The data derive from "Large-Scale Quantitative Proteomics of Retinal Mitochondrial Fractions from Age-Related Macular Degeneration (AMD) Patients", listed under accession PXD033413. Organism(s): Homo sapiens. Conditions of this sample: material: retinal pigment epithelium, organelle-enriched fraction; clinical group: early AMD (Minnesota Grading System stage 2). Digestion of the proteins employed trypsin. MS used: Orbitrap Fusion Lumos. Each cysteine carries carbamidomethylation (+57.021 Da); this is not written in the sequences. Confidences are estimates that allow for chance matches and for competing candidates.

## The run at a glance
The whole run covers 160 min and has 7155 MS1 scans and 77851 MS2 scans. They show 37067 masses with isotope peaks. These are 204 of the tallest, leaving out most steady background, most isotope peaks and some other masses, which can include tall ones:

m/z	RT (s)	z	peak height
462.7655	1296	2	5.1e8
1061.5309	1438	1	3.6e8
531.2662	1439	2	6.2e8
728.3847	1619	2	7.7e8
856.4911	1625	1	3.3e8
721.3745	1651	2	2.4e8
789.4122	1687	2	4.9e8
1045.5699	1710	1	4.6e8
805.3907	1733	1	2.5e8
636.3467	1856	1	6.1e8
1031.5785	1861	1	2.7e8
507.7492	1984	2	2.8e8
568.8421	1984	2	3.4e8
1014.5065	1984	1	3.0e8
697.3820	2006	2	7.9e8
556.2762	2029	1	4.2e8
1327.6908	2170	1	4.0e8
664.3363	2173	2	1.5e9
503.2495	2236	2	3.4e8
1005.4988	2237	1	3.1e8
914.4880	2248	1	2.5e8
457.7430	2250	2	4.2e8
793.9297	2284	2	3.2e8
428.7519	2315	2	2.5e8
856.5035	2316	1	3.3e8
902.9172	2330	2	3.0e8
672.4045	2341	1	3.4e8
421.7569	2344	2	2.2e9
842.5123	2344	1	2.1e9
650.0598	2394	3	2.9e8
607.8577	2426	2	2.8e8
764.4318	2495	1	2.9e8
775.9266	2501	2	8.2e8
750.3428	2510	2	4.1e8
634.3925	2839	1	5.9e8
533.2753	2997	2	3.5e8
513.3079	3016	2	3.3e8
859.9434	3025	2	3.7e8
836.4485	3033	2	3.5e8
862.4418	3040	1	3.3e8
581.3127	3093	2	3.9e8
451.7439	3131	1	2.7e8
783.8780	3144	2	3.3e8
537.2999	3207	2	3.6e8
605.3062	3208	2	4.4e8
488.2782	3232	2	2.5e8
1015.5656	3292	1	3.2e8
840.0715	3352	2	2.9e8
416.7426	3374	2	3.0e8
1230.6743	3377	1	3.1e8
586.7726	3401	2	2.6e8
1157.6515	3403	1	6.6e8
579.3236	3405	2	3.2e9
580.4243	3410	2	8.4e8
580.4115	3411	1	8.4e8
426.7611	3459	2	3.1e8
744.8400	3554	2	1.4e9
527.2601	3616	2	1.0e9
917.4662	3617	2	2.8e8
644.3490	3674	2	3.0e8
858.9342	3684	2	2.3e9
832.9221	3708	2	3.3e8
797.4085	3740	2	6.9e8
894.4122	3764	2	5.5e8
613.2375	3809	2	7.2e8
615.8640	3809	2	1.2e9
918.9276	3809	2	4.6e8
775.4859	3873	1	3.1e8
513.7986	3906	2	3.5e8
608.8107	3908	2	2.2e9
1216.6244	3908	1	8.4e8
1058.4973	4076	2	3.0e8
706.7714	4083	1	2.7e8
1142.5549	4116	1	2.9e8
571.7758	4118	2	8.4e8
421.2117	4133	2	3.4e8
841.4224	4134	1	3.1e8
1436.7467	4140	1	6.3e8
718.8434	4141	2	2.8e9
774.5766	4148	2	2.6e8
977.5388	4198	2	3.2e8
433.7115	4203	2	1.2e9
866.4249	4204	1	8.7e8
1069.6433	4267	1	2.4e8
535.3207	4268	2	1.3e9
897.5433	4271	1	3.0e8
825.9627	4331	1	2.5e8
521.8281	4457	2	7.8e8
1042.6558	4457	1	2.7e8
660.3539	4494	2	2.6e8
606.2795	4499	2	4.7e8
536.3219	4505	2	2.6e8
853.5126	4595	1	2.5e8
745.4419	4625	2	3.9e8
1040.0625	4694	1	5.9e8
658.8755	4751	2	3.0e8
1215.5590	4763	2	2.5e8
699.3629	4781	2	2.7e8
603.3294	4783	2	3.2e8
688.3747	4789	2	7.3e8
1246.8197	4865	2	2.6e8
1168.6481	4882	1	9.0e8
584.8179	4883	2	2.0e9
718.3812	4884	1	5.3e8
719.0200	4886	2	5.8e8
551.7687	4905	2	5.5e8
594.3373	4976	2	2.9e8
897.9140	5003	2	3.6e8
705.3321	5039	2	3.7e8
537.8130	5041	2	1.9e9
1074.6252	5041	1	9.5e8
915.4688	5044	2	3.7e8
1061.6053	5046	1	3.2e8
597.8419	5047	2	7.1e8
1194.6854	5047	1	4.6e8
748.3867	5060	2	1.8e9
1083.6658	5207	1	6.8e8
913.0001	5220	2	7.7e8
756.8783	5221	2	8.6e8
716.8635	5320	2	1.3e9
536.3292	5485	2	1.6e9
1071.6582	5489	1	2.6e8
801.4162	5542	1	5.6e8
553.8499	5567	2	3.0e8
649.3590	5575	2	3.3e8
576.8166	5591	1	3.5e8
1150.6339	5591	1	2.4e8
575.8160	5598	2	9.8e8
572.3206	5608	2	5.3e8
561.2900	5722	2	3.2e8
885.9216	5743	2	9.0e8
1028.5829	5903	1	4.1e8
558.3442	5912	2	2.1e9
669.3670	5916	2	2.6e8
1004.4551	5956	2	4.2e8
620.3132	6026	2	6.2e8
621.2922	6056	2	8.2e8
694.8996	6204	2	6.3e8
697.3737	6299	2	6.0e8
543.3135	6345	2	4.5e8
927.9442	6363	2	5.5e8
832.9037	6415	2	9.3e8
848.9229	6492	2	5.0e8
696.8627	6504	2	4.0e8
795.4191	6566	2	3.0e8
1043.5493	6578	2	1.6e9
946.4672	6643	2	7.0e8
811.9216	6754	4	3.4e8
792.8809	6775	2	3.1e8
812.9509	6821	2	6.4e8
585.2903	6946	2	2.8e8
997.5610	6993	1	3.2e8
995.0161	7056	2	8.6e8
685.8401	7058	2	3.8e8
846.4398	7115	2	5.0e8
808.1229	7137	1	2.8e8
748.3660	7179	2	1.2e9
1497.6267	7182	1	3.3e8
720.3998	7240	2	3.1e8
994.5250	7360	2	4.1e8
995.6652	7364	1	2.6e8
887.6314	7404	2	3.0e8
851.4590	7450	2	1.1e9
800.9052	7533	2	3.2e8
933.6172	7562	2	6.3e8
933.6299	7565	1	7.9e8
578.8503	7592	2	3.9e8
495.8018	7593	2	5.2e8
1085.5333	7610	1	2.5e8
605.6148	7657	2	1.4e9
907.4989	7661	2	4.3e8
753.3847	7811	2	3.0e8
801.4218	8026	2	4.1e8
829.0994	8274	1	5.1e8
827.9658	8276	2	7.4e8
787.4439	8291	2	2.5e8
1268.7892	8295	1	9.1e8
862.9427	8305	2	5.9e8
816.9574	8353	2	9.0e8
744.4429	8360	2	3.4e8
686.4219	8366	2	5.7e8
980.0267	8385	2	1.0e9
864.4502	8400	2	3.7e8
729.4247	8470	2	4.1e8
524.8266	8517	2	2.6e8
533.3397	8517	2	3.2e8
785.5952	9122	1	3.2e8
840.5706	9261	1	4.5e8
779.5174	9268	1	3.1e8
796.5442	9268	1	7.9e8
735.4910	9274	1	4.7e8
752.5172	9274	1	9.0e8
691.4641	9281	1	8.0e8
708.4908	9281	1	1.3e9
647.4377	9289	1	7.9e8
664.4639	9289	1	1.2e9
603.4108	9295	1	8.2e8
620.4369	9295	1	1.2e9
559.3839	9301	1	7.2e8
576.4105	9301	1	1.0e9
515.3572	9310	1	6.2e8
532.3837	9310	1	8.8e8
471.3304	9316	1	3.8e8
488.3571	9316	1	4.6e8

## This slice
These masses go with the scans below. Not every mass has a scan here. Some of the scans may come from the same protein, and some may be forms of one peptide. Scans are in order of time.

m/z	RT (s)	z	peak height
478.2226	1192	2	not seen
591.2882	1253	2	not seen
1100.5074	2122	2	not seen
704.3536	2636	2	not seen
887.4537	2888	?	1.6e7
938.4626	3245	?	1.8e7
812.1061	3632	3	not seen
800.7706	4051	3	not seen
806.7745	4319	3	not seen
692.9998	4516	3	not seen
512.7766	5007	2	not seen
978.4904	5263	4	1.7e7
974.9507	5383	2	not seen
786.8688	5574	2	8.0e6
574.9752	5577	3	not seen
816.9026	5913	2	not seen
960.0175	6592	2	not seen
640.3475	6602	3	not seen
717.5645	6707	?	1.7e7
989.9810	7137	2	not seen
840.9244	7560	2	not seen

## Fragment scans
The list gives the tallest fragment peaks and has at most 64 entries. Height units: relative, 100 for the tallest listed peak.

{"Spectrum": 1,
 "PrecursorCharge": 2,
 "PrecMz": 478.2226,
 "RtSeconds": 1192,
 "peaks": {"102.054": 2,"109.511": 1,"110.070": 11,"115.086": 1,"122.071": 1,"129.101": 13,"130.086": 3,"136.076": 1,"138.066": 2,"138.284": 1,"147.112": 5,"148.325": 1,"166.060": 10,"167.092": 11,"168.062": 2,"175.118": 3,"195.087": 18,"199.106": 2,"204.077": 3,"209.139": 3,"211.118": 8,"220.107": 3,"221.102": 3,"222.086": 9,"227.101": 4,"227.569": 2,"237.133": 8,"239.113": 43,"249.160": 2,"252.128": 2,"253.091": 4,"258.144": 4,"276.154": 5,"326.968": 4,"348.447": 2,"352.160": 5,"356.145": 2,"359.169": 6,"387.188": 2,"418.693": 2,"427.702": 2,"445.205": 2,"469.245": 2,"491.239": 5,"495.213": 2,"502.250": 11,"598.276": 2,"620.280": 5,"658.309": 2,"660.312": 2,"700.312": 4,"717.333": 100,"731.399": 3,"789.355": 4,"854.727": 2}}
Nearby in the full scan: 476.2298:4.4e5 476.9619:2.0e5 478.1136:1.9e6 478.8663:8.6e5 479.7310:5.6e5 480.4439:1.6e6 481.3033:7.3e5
Labelled peaks: 175.12 (y1), 491.24 (y4), 620.28 (y5), 717.33 (y6), 359.17 (y6(2+)), 427.70 (y7(2+)), 239.11 (b2), 700.31 (y6-NH3), 418.69 (y7-H2O(2+)), 221.10 (b2-H2O), 211.12 (a2), 199.11 (int(PE-CO)), 227.10 (int(PE)), 102.05 (imm. E), 110.07 (imm. H)
First choice: THPEVCGR
Reliability: 0.99

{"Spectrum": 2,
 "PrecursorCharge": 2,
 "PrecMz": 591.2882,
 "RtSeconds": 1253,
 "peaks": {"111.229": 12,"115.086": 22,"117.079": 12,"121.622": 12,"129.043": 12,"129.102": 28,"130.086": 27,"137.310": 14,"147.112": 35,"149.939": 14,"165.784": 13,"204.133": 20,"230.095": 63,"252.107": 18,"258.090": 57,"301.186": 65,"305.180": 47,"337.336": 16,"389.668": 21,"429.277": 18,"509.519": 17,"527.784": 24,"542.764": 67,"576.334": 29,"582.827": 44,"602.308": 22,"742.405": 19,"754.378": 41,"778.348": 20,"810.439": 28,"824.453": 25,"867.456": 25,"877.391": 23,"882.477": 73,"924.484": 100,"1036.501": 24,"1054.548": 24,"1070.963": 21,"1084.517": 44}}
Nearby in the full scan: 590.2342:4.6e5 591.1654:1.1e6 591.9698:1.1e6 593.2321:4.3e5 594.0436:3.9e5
Labelled peaks: 147.11 (y1), 305.18 (y3), 576.33 (y6), 810.44 (y8), 867.46 (y9), 924.48 (y10), 1084.52 (y11), 542.76 (y11(2+)), 258.09 (b2), 389.67 (b8(2+)), 877.39 (b9), 129.10 (y1-H2O), 130.09 (y1-NH3), 230.10 (a2)
First choice: PCGGPHTAVGTK
Reliability: 0.99

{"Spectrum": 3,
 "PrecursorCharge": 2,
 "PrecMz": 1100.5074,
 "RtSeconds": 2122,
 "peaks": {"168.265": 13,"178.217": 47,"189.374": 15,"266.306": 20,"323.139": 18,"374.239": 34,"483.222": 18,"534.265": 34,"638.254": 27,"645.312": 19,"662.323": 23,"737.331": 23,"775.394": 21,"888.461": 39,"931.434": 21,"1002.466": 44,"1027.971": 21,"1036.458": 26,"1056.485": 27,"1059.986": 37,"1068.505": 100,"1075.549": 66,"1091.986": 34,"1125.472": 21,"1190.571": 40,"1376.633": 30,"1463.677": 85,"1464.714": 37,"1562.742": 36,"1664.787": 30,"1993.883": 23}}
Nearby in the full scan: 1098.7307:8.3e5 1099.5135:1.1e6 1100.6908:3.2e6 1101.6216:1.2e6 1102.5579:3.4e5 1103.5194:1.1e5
Labelled peaks: 374.24 (y3), 534.27 (y4), 662.32 (y5), 775.39 (y6), 1075.55 (y9), 1190.57 (y10), 1376.63 (y11), 1463.68 (y12), 1562.74 (y13), 1036.46 (y17(2+)), 638.25 (b5), 737.33 (b6), 1125.47 (b9), 645.31 (y5-NH3), 1068.51 (parent-CH4SO(2+)), 1091.99 (parent-NH3(2+))
First choice: KCM[+15.9949]TTVSWDGDKLQCVQK
Reliability: 0.90

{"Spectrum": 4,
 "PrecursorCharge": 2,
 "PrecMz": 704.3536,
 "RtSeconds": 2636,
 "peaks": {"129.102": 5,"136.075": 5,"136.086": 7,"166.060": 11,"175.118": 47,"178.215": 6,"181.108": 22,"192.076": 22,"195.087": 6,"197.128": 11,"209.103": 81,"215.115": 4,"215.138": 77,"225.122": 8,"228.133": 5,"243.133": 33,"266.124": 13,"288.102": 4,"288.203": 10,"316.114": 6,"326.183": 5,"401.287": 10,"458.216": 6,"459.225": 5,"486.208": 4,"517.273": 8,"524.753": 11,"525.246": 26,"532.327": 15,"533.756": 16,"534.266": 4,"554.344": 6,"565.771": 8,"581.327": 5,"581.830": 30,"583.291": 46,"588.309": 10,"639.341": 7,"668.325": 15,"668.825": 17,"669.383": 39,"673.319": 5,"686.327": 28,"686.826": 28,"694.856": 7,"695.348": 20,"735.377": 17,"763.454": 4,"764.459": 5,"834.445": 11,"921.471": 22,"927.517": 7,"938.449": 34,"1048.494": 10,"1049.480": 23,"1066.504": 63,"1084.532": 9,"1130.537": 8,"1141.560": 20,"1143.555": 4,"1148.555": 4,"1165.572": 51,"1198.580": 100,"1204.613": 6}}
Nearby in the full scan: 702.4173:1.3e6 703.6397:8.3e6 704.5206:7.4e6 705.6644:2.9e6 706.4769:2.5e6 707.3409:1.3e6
Labelled peaks: 175.12 (y1), 288.20 (y2), 401.29 (y3), 532.33 (y4), 669.38 (y5), 938.45 (y8), 1066.50 (y9), 533.76 (y9(2+)), 1165.57 (y10), 583.29 (y10(2+)), 243.13 (b2), 1048.49 (y9-H2O), 1049.48 (y9-NH3), 524.75 (y9-H2O(2+)), 525.25 (y9-NH3(2+)), 1148.56 (y10-NH3), 225.12 (b2-H2O), 215.14 (a2), 695.35 (parent-H2O(2+)), 228.13 (int(VQ))
First choice: EIVQDGD[-18.0106]HMIIR
Reliability: 0.45
Next best: EIVQD[-18.0106]GDHMIIR (prob. 0.45)

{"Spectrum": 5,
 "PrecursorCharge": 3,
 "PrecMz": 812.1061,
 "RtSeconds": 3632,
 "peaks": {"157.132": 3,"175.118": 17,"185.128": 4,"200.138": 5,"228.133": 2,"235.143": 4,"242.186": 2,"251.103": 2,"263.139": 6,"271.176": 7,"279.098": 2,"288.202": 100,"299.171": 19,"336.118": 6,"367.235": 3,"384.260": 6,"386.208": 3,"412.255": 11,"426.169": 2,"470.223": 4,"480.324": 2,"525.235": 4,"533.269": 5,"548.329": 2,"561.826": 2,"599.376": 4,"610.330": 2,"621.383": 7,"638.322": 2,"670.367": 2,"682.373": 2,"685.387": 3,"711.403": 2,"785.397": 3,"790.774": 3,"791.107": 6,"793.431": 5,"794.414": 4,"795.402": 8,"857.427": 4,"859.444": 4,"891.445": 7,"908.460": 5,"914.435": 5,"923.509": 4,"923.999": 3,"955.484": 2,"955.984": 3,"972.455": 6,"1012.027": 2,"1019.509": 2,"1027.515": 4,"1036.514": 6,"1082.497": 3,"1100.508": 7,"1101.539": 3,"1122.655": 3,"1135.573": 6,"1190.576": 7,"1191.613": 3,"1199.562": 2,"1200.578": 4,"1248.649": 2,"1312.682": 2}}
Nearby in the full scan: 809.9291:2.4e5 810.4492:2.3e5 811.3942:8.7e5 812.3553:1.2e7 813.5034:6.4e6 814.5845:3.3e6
Labelled peaks: 175.12 (y1), 288.20 (y2), 548.33 (y4), 685.39 (y5), 857.43 (y7), 972.46 (y8), 1100.51 (y9), 1199.56 (y10), 1312.68 (y11), 785.40 (y13(2+)), 891.45 (y15(2+)), 955.48 (y16(2+)), 1012.03 (y17(2+)), 185.13 (b2), 299.17 (b3), 412.26 (b4), 1122.66 (b10), 561.83 (b10(2+)), 384.26 (y3-NH3), 621.38 (y5-CH4SO), 793.43 (y7-CH4SO), 908.46 (y8-CH4SO), 1036.51 (y9-CH4SO), 1082.50 (y9-H2O), 859.44 (y15-CH4SO(2+)), 367.24 (b7-NH3(2+)), 157.13 (a2), 271.18 (a3), 790.77 (parent-CH4SO(3+)), 200.14 (int(NL-CO)), 228.13 (int(NL)), 242.19 (int(LK)), 470.22 (int(PDKE)), 682.37 (int(PDKEIV)), 791.11 (parent-CH4SO(3+) 13C), 955.98 (y16(2+) 13C)
First choice: IANLLKPDKEIVQDGDHM[+15.9949]IIR
Reliability: 0.99

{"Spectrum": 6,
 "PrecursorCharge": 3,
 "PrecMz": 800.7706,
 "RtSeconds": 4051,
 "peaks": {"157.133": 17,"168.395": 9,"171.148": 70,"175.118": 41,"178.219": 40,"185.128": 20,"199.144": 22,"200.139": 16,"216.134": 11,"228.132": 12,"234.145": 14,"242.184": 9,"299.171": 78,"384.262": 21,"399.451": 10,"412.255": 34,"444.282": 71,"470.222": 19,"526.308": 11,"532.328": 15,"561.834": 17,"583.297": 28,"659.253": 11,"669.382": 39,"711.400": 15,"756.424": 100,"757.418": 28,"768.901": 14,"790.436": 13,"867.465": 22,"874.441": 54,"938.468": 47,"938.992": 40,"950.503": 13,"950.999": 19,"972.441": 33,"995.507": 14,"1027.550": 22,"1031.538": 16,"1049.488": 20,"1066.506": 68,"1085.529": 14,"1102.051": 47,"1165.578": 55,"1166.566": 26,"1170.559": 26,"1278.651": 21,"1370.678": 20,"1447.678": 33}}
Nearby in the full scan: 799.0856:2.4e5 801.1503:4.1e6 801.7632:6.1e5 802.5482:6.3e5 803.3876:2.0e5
Labelled peaks: 175.12 (y1), 532.33 (y4), 669.38 (y5), 1066.51 (y9), 1165.58 (y10), 583.30 (y10(2+)), 1278.65 (y11), 874.44 (y15(2+)), 185.13 (b2), 299.17 (b3), 412.26 (b4), 561.83 (b10(2+)), 384.26 (y3-NH3), 1049.49 (y9-NH3), 157.13 (a2), 200.14 (int(NL-CO)), 228.13 (int(NL)), 242.18 (int(LK)), 470.22 (int(PDKE))
First choice: IANLLKPDKEIVQDGD[-18.0106]HMIIR
Reliability: 0.45
Next best: IANLLKPDKEIVQD[-18.0106]GDHMIIR (prob. 0.45)

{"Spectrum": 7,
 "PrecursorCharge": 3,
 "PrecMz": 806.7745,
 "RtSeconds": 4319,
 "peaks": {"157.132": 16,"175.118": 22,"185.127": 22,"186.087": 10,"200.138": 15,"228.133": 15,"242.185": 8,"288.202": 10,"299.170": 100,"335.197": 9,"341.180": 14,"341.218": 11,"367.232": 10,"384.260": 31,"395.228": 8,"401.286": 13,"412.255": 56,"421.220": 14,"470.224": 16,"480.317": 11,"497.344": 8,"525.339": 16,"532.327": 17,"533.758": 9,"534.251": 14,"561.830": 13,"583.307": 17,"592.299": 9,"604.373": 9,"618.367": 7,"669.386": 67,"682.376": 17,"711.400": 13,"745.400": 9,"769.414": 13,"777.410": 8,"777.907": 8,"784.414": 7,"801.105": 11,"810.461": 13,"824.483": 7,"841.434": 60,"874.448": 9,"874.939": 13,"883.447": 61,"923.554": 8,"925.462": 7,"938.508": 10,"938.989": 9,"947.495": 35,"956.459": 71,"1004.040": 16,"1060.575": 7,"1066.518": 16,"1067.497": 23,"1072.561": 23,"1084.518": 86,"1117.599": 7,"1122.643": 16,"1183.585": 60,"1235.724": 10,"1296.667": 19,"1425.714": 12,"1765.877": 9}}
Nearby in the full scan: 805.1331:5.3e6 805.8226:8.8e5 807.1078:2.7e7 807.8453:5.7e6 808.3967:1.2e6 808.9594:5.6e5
Compared with scan 5, the neutral mass is about 15.99 Da lighter. Shared peaks include that scan's b2, b3, b4, b10, b10(2+), y1 and y2. Moved by the same mass: scan 5's y4 to 532.33, y5 to 669.39, y7 to 841.43, y8 to 956.46, y9 to 1084.52.
Labelled peaks: 175.12 (y1), 288.20 (y2), 401.29 (y3), 532.33 (y4), 669.39 (y5), 335.20 (y5(2+)), 784.41 (y6), 841.43 (y7), 421.22 (y7(2+)), 956.46 (y8), 1084.52 (y9), 1183.59 (y10), 592.30 (y10(2+)), 1296.67 (y11), 1425.71 (y12), 777.41 (y13(2+)), 1765.88 (y15), 883.45 (y15(2+)), 947.50 (y16(2+)), 1004.04 (y17(2+)), 1060.58 (y18(2+)), 1117.60 (y19(2+)), 745.40 (y19(3+)), 185.13 (b2), 299.17 (b3), 412.26 (b4), 525.34 (b5), 1122.64 (b10), 561.83 (b10(2+)), 1235.72 (b11), 618.37 (b11(2+)), 384.26 (y3-NH3), 470.22 (y8-NH3(2+)), 1067.50 (y9-NH3), 533.76 (y9-H2O(2+)), 534.25 (y9-NH3(2+)), 874.45 (y15-H2O(2+)), 874.94 (y15-NH3(2+)), 938.99 (y16-NH3(2+)), 395.23 (b4-NH3), 367.23 (b7-NH3(2+)), 157.13 (a2), 497.34 (a5), 801.11 (parent-NH3(3+)), 186.09 (int(AN)), 200.14 (int(NL-CO)), 228.13 (int(NL)), 242.19 (int(LK)), 341.18 (int(KPD)), 341.22 (int(NLL)), 583.31 (int(PDKEI)), 682.38 (int(PDKEIV)), 777.91 (y13(2+) 13C)
First choice: IANLLKPDKEIVQDGDHMIIR
Reliability: 0.99

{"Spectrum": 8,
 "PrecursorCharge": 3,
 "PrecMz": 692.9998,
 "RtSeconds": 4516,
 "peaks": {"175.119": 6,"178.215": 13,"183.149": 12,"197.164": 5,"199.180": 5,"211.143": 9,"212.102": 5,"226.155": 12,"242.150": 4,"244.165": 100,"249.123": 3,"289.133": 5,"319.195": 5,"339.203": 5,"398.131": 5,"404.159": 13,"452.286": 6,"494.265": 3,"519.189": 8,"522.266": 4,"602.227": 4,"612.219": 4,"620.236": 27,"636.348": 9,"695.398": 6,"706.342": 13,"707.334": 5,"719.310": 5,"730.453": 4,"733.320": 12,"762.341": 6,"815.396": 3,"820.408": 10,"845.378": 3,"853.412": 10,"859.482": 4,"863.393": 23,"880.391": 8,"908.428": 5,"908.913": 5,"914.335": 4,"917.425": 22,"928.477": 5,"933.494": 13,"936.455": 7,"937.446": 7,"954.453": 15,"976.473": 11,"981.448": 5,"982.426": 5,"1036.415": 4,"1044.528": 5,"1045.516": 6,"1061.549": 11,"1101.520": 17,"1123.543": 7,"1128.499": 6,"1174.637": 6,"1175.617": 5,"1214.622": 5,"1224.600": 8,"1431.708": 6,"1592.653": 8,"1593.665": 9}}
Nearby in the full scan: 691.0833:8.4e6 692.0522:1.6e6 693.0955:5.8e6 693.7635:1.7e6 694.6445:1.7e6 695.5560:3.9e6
Labelled peaks: 244.17 (y2), 762.34 (y6), 863.39 (y7), 976.47 (y8), 1123.54 (y9), 1224.60 (y10), 706.34 (b6), 853.41 (b7), 954.45 (b8), 1101.52 (b9), 1214.62 (b10), 917.43 (b15(2+)), 226.16 (y2-H2O), 845.38 (y7-H2O), 936.46 (b8-H2O), 937.45 (b8-NH3), 707.33 (b12-NH3(2+)), 908.43 (b15-H2O(2+)), 908.91 (b15-NH3(2+)), 249.12 (int(FT)), 289.13 (int(CK)), 404.16 (int(DCK)), 519.19 (int(DCKD))
First choice: KIGDEYFTFITDCKDPK
Reliability: 0.90

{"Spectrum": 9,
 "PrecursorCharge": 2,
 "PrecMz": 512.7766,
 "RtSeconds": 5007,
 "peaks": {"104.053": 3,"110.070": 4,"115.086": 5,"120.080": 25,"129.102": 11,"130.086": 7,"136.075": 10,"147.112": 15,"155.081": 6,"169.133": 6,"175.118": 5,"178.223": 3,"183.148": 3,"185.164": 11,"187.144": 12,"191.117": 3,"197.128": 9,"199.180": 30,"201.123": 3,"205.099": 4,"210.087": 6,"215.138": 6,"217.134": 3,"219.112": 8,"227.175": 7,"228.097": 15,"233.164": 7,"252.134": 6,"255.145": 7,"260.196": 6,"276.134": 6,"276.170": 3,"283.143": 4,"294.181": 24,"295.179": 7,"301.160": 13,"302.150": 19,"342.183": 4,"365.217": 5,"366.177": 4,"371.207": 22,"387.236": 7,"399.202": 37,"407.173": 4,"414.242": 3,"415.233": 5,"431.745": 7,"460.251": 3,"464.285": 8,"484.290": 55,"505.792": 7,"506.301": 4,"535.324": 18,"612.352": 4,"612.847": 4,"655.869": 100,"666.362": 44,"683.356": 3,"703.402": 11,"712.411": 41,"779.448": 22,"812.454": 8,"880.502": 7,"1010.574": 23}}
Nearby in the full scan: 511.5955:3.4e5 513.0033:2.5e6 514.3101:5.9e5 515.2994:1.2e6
Labelled peaks: 147.11 (y1), 260.20 (y2), 464.29 (y4), 535.32 (y5), 666.36 (y6), 779.45 (y7), 880.50 (y8), 129.10 (y1-H2O), 130.09 (y1-NH3), 431.75 (y8-H2O(2+)), 228.10 (b3-H2O), 276.13 (int(AGF)), 407.17 (int(MAGF)), 104.05 (imm. M), 120.08 (imm. F)
First choice: GSTLMAGFLK
Reliability: 0.99

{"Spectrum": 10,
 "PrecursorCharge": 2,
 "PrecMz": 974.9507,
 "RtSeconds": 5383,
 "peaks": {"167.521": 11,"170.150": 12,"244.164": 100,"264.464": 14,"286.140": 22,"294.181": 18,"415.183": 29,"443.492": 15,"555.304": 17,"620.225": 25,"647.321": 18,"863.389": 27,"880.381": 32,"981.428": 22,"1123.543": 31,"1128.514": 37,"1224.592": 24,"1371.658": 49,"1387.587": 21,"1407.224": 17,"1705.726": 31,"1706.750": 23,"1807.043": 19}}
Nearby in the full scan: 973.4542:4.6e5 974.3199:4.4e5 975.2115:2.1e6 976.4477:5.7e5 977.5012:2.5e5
Compared with scan 8, this peptide measures about 128.09 Da lighter. Recurring here: that scan's y2, y7, y9 and y10.
Labelled peaks: 244.16 (y2), 647.32 (y5), 863.39 (y7), 1123.54 (y9), 1224.59 (y10), 1371.66 (y11), 286.14 (b3), 415.18 (b4), 1705.73 (b14)
First choice: IGDEYFTFITDCKDPK
Reliability: 0.99

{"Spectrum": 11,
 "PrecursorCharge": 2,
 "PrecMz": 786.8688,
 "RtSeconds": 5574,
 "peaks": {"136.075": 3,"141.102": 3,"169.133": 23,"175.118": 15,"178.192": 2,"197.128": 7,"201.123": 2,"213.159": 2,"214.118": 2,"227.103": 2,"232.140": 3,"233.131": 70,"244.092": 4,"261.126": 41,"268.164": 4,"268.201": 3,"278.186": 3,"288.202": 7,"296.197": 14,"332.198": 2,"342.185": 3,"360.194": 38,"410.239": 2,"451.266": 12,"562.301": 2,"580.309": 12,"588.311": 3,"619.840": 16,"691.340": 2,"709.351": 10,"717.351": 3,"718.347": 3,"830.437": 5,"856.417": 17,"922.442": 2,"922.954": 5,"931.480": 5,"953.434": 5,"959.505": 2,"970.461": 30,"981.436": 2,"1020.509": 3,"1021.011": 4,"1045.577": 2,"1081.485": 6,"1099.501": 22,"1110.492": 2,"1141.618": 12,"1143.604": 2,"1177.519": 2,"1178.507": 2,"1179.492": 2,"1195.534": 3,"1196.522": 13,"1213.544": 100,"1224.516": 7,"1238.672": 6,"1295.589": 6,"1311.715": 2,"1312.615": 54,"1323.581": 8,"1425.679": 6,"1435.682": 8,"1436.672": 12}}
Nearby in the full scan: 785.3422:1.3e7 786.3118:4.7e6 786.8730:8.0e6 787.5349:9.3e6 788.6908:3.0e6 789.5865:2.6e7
Labelled peaks: 175.12 (y1), 288.20 (y2), 451.27 (y3), 580.31 (y4), 709.35 (y5), 856.42 (y6), 970.46 (y7), 1099.50 (y8), 1213.54 (y9), 1312.62 (y10), 261.13 (b2), 360.19 (b3), 562.30 (y4-H2O), 691.34 (y5-H2O), 953.43 (y7-NH3), 1081.49 (y8-H2O), 1195.53 (y9-H2O), 1196.52 (y9-NH3), 1295.59 (y10-NH3), 197.13 (b2-CH4SO), 296.20 (b3-CH4SO), 342.19 (b3-H2O), 410.24 (b4-CH4SO), 233.13 (a2), 332.20 (a3), 213.16 (int(LV)), 214.12 (int(VN)), 244.09 (int(NE)), 136.08 (imm. Y)
First choice: M[+15.9949]LVNENFEEYLR
Reliability: 0.99

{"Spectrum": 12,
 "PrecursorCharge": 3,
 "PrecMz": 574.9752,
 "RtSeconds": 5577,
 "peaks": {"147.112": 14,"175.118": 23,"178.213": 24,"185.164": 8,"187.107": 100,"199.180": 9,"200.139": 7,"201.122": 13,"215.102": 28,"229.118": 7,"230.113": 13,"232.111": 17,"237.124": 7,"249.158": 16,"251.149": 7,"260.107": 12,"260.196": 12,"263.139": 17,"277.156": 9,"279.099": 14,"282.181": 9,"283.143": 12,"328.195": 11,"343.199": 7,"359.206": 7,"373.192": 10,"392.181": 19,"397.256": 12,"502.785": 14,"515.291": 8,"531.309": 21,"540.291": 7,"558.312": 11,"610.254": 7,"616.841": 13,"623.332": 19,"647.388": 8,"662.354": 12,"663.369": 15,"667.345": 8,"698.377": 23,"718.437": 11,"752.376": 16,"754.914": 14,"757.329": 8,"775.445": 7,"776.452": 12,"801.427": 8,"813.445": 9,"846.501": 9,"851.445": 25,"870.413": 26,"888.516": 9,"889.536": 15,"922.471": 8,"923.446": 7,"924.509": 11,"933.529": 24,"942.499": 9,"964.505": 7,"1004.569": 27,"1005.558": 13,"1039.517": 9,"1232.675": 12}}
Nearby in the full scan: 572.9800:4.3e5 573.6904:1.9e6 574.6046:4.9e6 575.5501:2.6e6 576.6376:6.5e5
Labelled peaks: 147.11 (y1), 260.20 (y2), 397.26 (y3), 718.44 (y6), 846.50 (y7), 933.53 (y8), 1004.57 (y9), 502.79 (y9(2+)), 1232.68 (y11), 616.84 (y11(2+)), 698.38 (y12(2+)), 754.91 (y13(2+)), 215.10 (b2), 187.11 (a2), 392.18 (int(IYD))
First choice: DVIYDIASQAHLHLK
Reliability: 0.99

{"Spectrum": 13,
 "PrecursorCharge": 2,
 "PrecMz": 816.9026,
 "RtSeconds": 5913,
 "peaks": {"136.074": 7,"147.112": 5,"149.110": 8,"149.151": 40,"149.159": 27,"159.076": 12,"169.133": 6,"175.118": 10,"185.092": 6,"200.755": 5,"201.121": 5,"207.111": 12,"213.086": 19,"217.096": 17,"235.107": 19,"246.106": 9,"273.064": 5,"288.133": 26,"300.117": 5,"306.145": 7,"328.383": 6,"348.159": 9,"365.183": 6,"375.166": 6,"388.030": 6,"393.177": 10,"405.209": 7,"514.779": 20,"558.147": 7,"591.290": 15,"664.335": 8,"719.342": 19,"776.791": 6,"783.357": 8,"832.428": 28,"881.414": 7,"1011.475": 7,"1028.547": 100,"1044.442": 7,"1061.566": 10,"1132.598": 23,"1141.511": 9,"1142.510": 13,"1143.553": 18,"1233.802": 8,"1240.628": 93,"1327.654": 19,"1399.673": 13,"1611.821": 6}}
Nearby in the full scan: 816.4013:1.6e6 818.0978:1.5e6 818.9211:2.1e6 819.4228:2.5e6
Labelled peaks: 175.12 (y1), 405.21 (y3), 591.29 (y4), 719.34 (y5), 832.43 (y6), 1028.55 (y8), 514.78 (y8(2+)), 1240.63 (y10), 1327.65 (y11), 664.34 (y11(2+)), 235.11 (b2), 306.15 (b3), 393.18 (b4), 217.10 (b2-H2O), 288.13 (b3-H2O), 375.17 (b4-H2O), 783.36 (b8-H2O), 207.11 (a2), 365.18 (a4), 159.08 (int(SA)), 185.09 (int(SP)), 213.09 (int(PD)), 246.11 (int(SAS)), 300.12 (int(SPD))
First choice: FSASPDPVLQWTER
Reliability: 0.99

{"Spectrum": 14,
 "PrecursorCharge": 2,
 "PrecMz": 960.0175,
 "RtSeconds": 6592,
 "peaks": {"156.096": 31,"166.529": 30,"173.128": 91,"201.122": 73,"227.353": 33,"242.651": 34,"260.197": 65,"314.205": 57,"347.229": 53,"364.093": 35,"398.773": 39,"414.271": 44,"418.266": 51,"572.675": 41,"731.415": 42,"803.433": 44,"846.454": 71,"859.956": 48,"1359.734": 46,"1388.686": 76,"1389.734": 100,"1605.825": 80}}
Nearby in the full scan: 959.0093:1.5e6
Labelled peaks: 260.20 (y2), 347.23 (y3), 418.27 (y4), 846.45 (y8), 1389.73 (y13), 1605.83 (y15), 859.96 (y16(2+)), 201.12 (b2), 314.21 (b3), 1388.69 (b13), 173.13 (a2)
First choice: SIISETSNKIDAEIASLK
Reliability: 0.90

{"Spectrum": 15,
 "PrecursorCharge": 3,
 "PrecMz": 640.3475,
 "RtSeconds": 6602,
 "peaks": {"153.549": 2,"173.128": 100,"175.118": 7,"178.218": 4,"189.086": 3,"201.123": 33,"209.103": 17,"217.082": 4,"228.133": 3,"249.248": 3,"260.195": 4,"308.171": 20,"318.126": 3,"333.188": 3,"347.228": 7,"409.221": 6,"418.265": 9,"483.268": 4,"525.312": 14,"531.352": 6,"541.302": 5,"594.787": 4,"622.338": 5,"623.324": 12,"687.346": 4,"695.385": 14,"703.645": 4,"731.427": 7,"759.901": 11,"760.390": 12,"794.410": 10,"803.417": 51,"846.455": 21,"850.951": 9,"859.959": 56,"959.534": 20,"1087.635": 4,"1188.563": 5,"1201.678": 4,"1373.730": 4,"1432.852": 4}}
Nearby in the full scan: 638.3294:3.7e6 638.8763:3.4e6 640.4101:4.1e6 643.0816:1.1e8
Same neutral mass as scan 14, in a different charge state and at about the same time. The peaks in common include scan 14's b2, y2, y3, y4, y8 and y16(2+).
Labelled peaks: 260.20 (y2), 347.23 (y3), 418.27 (y4), 531.35 (y5), 731.43 (y7), 846.46 (y8), 959.53 (y9), 1087.64 (y10), 1201.68 (y11), 695.39 (y13(2+)), 759.90 (y14(2+)), 803.42 (y15(2+)), 859.96 (y16(2+)), 201.12 (b2), 794.41 (y15-H2O(2+)), 850.95 (y16-H2O(2+)), 173.13 (a2), 189.09 (int(TS)), 217.08 (int(SE)), 318.13 (int(SET))
First choice: SIISETSNKIDAEIASLK
Reliability: 0.99

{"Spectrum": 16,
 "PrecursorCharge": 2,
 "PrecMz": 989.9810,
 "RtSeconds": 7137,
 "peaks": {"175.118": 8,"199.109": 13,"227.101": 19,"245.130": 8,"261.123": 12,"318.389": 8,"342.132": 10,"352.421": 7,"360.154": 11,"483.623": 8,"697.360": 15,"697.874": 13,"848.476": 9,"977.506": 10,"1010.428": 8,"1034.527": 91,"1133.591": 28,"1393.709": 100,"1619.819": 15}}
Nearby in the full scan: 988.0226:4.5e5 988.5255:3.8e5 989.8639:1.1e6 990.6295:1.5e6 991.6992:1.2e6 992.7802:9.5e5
Labelled peaks: 175.12 (y1), 848.48 (y8), 977.51 (y9), 1034.53 (y10), 1133.59 (y11), 1393.71 (y13), 697.36 (y13(2+)), 1619.82 (y15), 245.13 (b2), 360.15 (b3), 199.11 (int(PE-CO)), 227.10 (int(PE)), 261.12 (int(PY))
First choice: MLDPEPYVGEMSAVTLAR
Reliability: 0.90

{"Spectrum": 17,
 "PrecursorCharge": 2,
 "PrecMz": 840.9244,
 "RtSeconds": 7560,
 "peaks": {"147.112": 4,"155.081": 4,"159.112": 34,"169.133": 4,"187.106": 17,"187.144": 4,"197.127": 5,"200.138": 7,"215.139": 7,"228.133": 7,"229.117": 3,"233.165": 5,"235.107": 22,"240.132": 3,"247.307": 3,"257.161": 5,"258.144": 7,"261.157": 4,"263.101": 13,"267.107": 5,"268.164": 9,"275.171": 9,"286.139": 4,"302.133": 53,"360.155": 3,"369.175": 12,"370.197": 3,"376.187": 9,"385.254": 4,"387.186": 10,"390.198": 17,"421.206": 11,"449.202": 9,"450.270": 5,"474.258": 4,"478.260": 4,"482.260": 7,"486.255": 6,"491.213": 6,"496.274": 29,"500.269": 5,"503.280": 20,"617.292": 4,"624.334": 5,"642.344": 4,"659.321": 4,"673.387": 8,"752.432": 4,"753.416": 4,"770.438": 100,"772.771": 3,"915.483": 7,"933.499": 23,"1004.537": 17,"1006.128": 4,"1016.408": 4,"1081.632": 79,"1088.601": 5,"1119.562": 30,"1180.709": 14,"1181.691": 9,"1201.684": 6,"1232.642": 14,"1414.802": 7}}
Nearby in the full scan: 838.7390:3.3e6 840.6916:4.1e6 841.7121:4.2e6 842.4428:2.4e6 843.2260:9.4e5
Labelled peaks: 147.11 (y1), 275.17 (y2), 390.20 (y3), 503.28 (y4), 673.39 (y6), 770.44 (y7), 933.50 (y8), 1004.54 (y9), 1119.56 (y10), 1232.64 (y11), 187.11 (b2), 302.13 (b3), 449.20 (b4), 257.16 (y2-H2O), 258.14 (y2-NH3), 486.26 (y4-NH3), 752.43 (y7-H2O), 753.42 (y7-NH3), 915.48 (y8-H2O), 159.11 (a2), 421.21 (a4), 155.08 (int(PG)), 229.12 (int(LD)), 233.17 (int(FL-CO)), 235.11 (int(AY)), 261.16 (int(FL)), 263.10 (int(DF)), 268.16 (int(PGI)), 376.19 (int(DFL)), 491.21 (int(DFLD)), 496.27 (int(PGILD)), 624.33 (int(PGILDQ))
First choice: SVDFLDAYPGILDQK
Reliability: 0.99

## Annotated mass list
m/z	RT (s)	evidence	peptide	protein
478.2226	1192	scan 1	THPEVCGR	TRAFD1
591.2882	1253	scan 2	PCGGPHTAVGTK	DOLPP1
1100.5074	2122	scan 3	KCM[+15.9949]TTVSWDGDKLQCVQK	RBP1
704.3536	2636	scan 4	EIVQDGD[-18.0106]HMIIR (site uncertain)	RBP1
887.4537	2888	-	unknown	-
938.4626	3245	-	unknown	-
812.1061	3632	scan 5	IANLLKPDKEIVQDGDHM[+15.9949]IIR	RBP1
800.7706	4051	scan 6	IANLLKPDKEIVQDGD[-18.0106]HMIIR (site uncertain)	RBP1
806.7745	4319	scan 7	IANLLKPDKEIVQDGDHMIIR	RBP1
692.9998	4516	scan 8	KIGDEYFTFITDCKDPK	CCT3
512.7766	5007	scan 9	GSTLMAGFLK	SLC5A3
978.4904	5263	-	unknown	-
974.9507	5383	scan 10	IGDEYFTFITDCKDPK	CCT3
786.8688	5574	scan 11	M[+15.9949]LVNENFEEYLR	RBP1
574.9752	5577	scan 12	DVIYDIASQAHLHLK	NDUFAF6
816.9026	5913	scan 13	FSASPDPVLQWTER	FBXO17
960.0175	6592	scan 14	SIISETSNKIDAEIASLK	CCDC90B
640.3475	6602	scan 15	SIISETSNKIDAEIASLK	CCDC90B
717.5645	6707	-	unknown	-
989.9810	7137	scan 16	MLDPEPYVGEMSAVTLAR	CAND2
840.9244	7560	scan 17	SVDFLDAYPGILDQK	ACOX3

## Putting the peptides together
- Scans 3, 4, 5, 6, 7 and 11: 4 peptides of Retinol-binding protein 1 (RBP1, P09455). These scans cover residues 11-22, 33-53 and 82-99 of its 135 residues.
- Scans 8 and 10: 2 peptides of T-complex protein 1 subunit gamma (CCT3, P49368). These scans cover residues 354-370 of its 545 residues.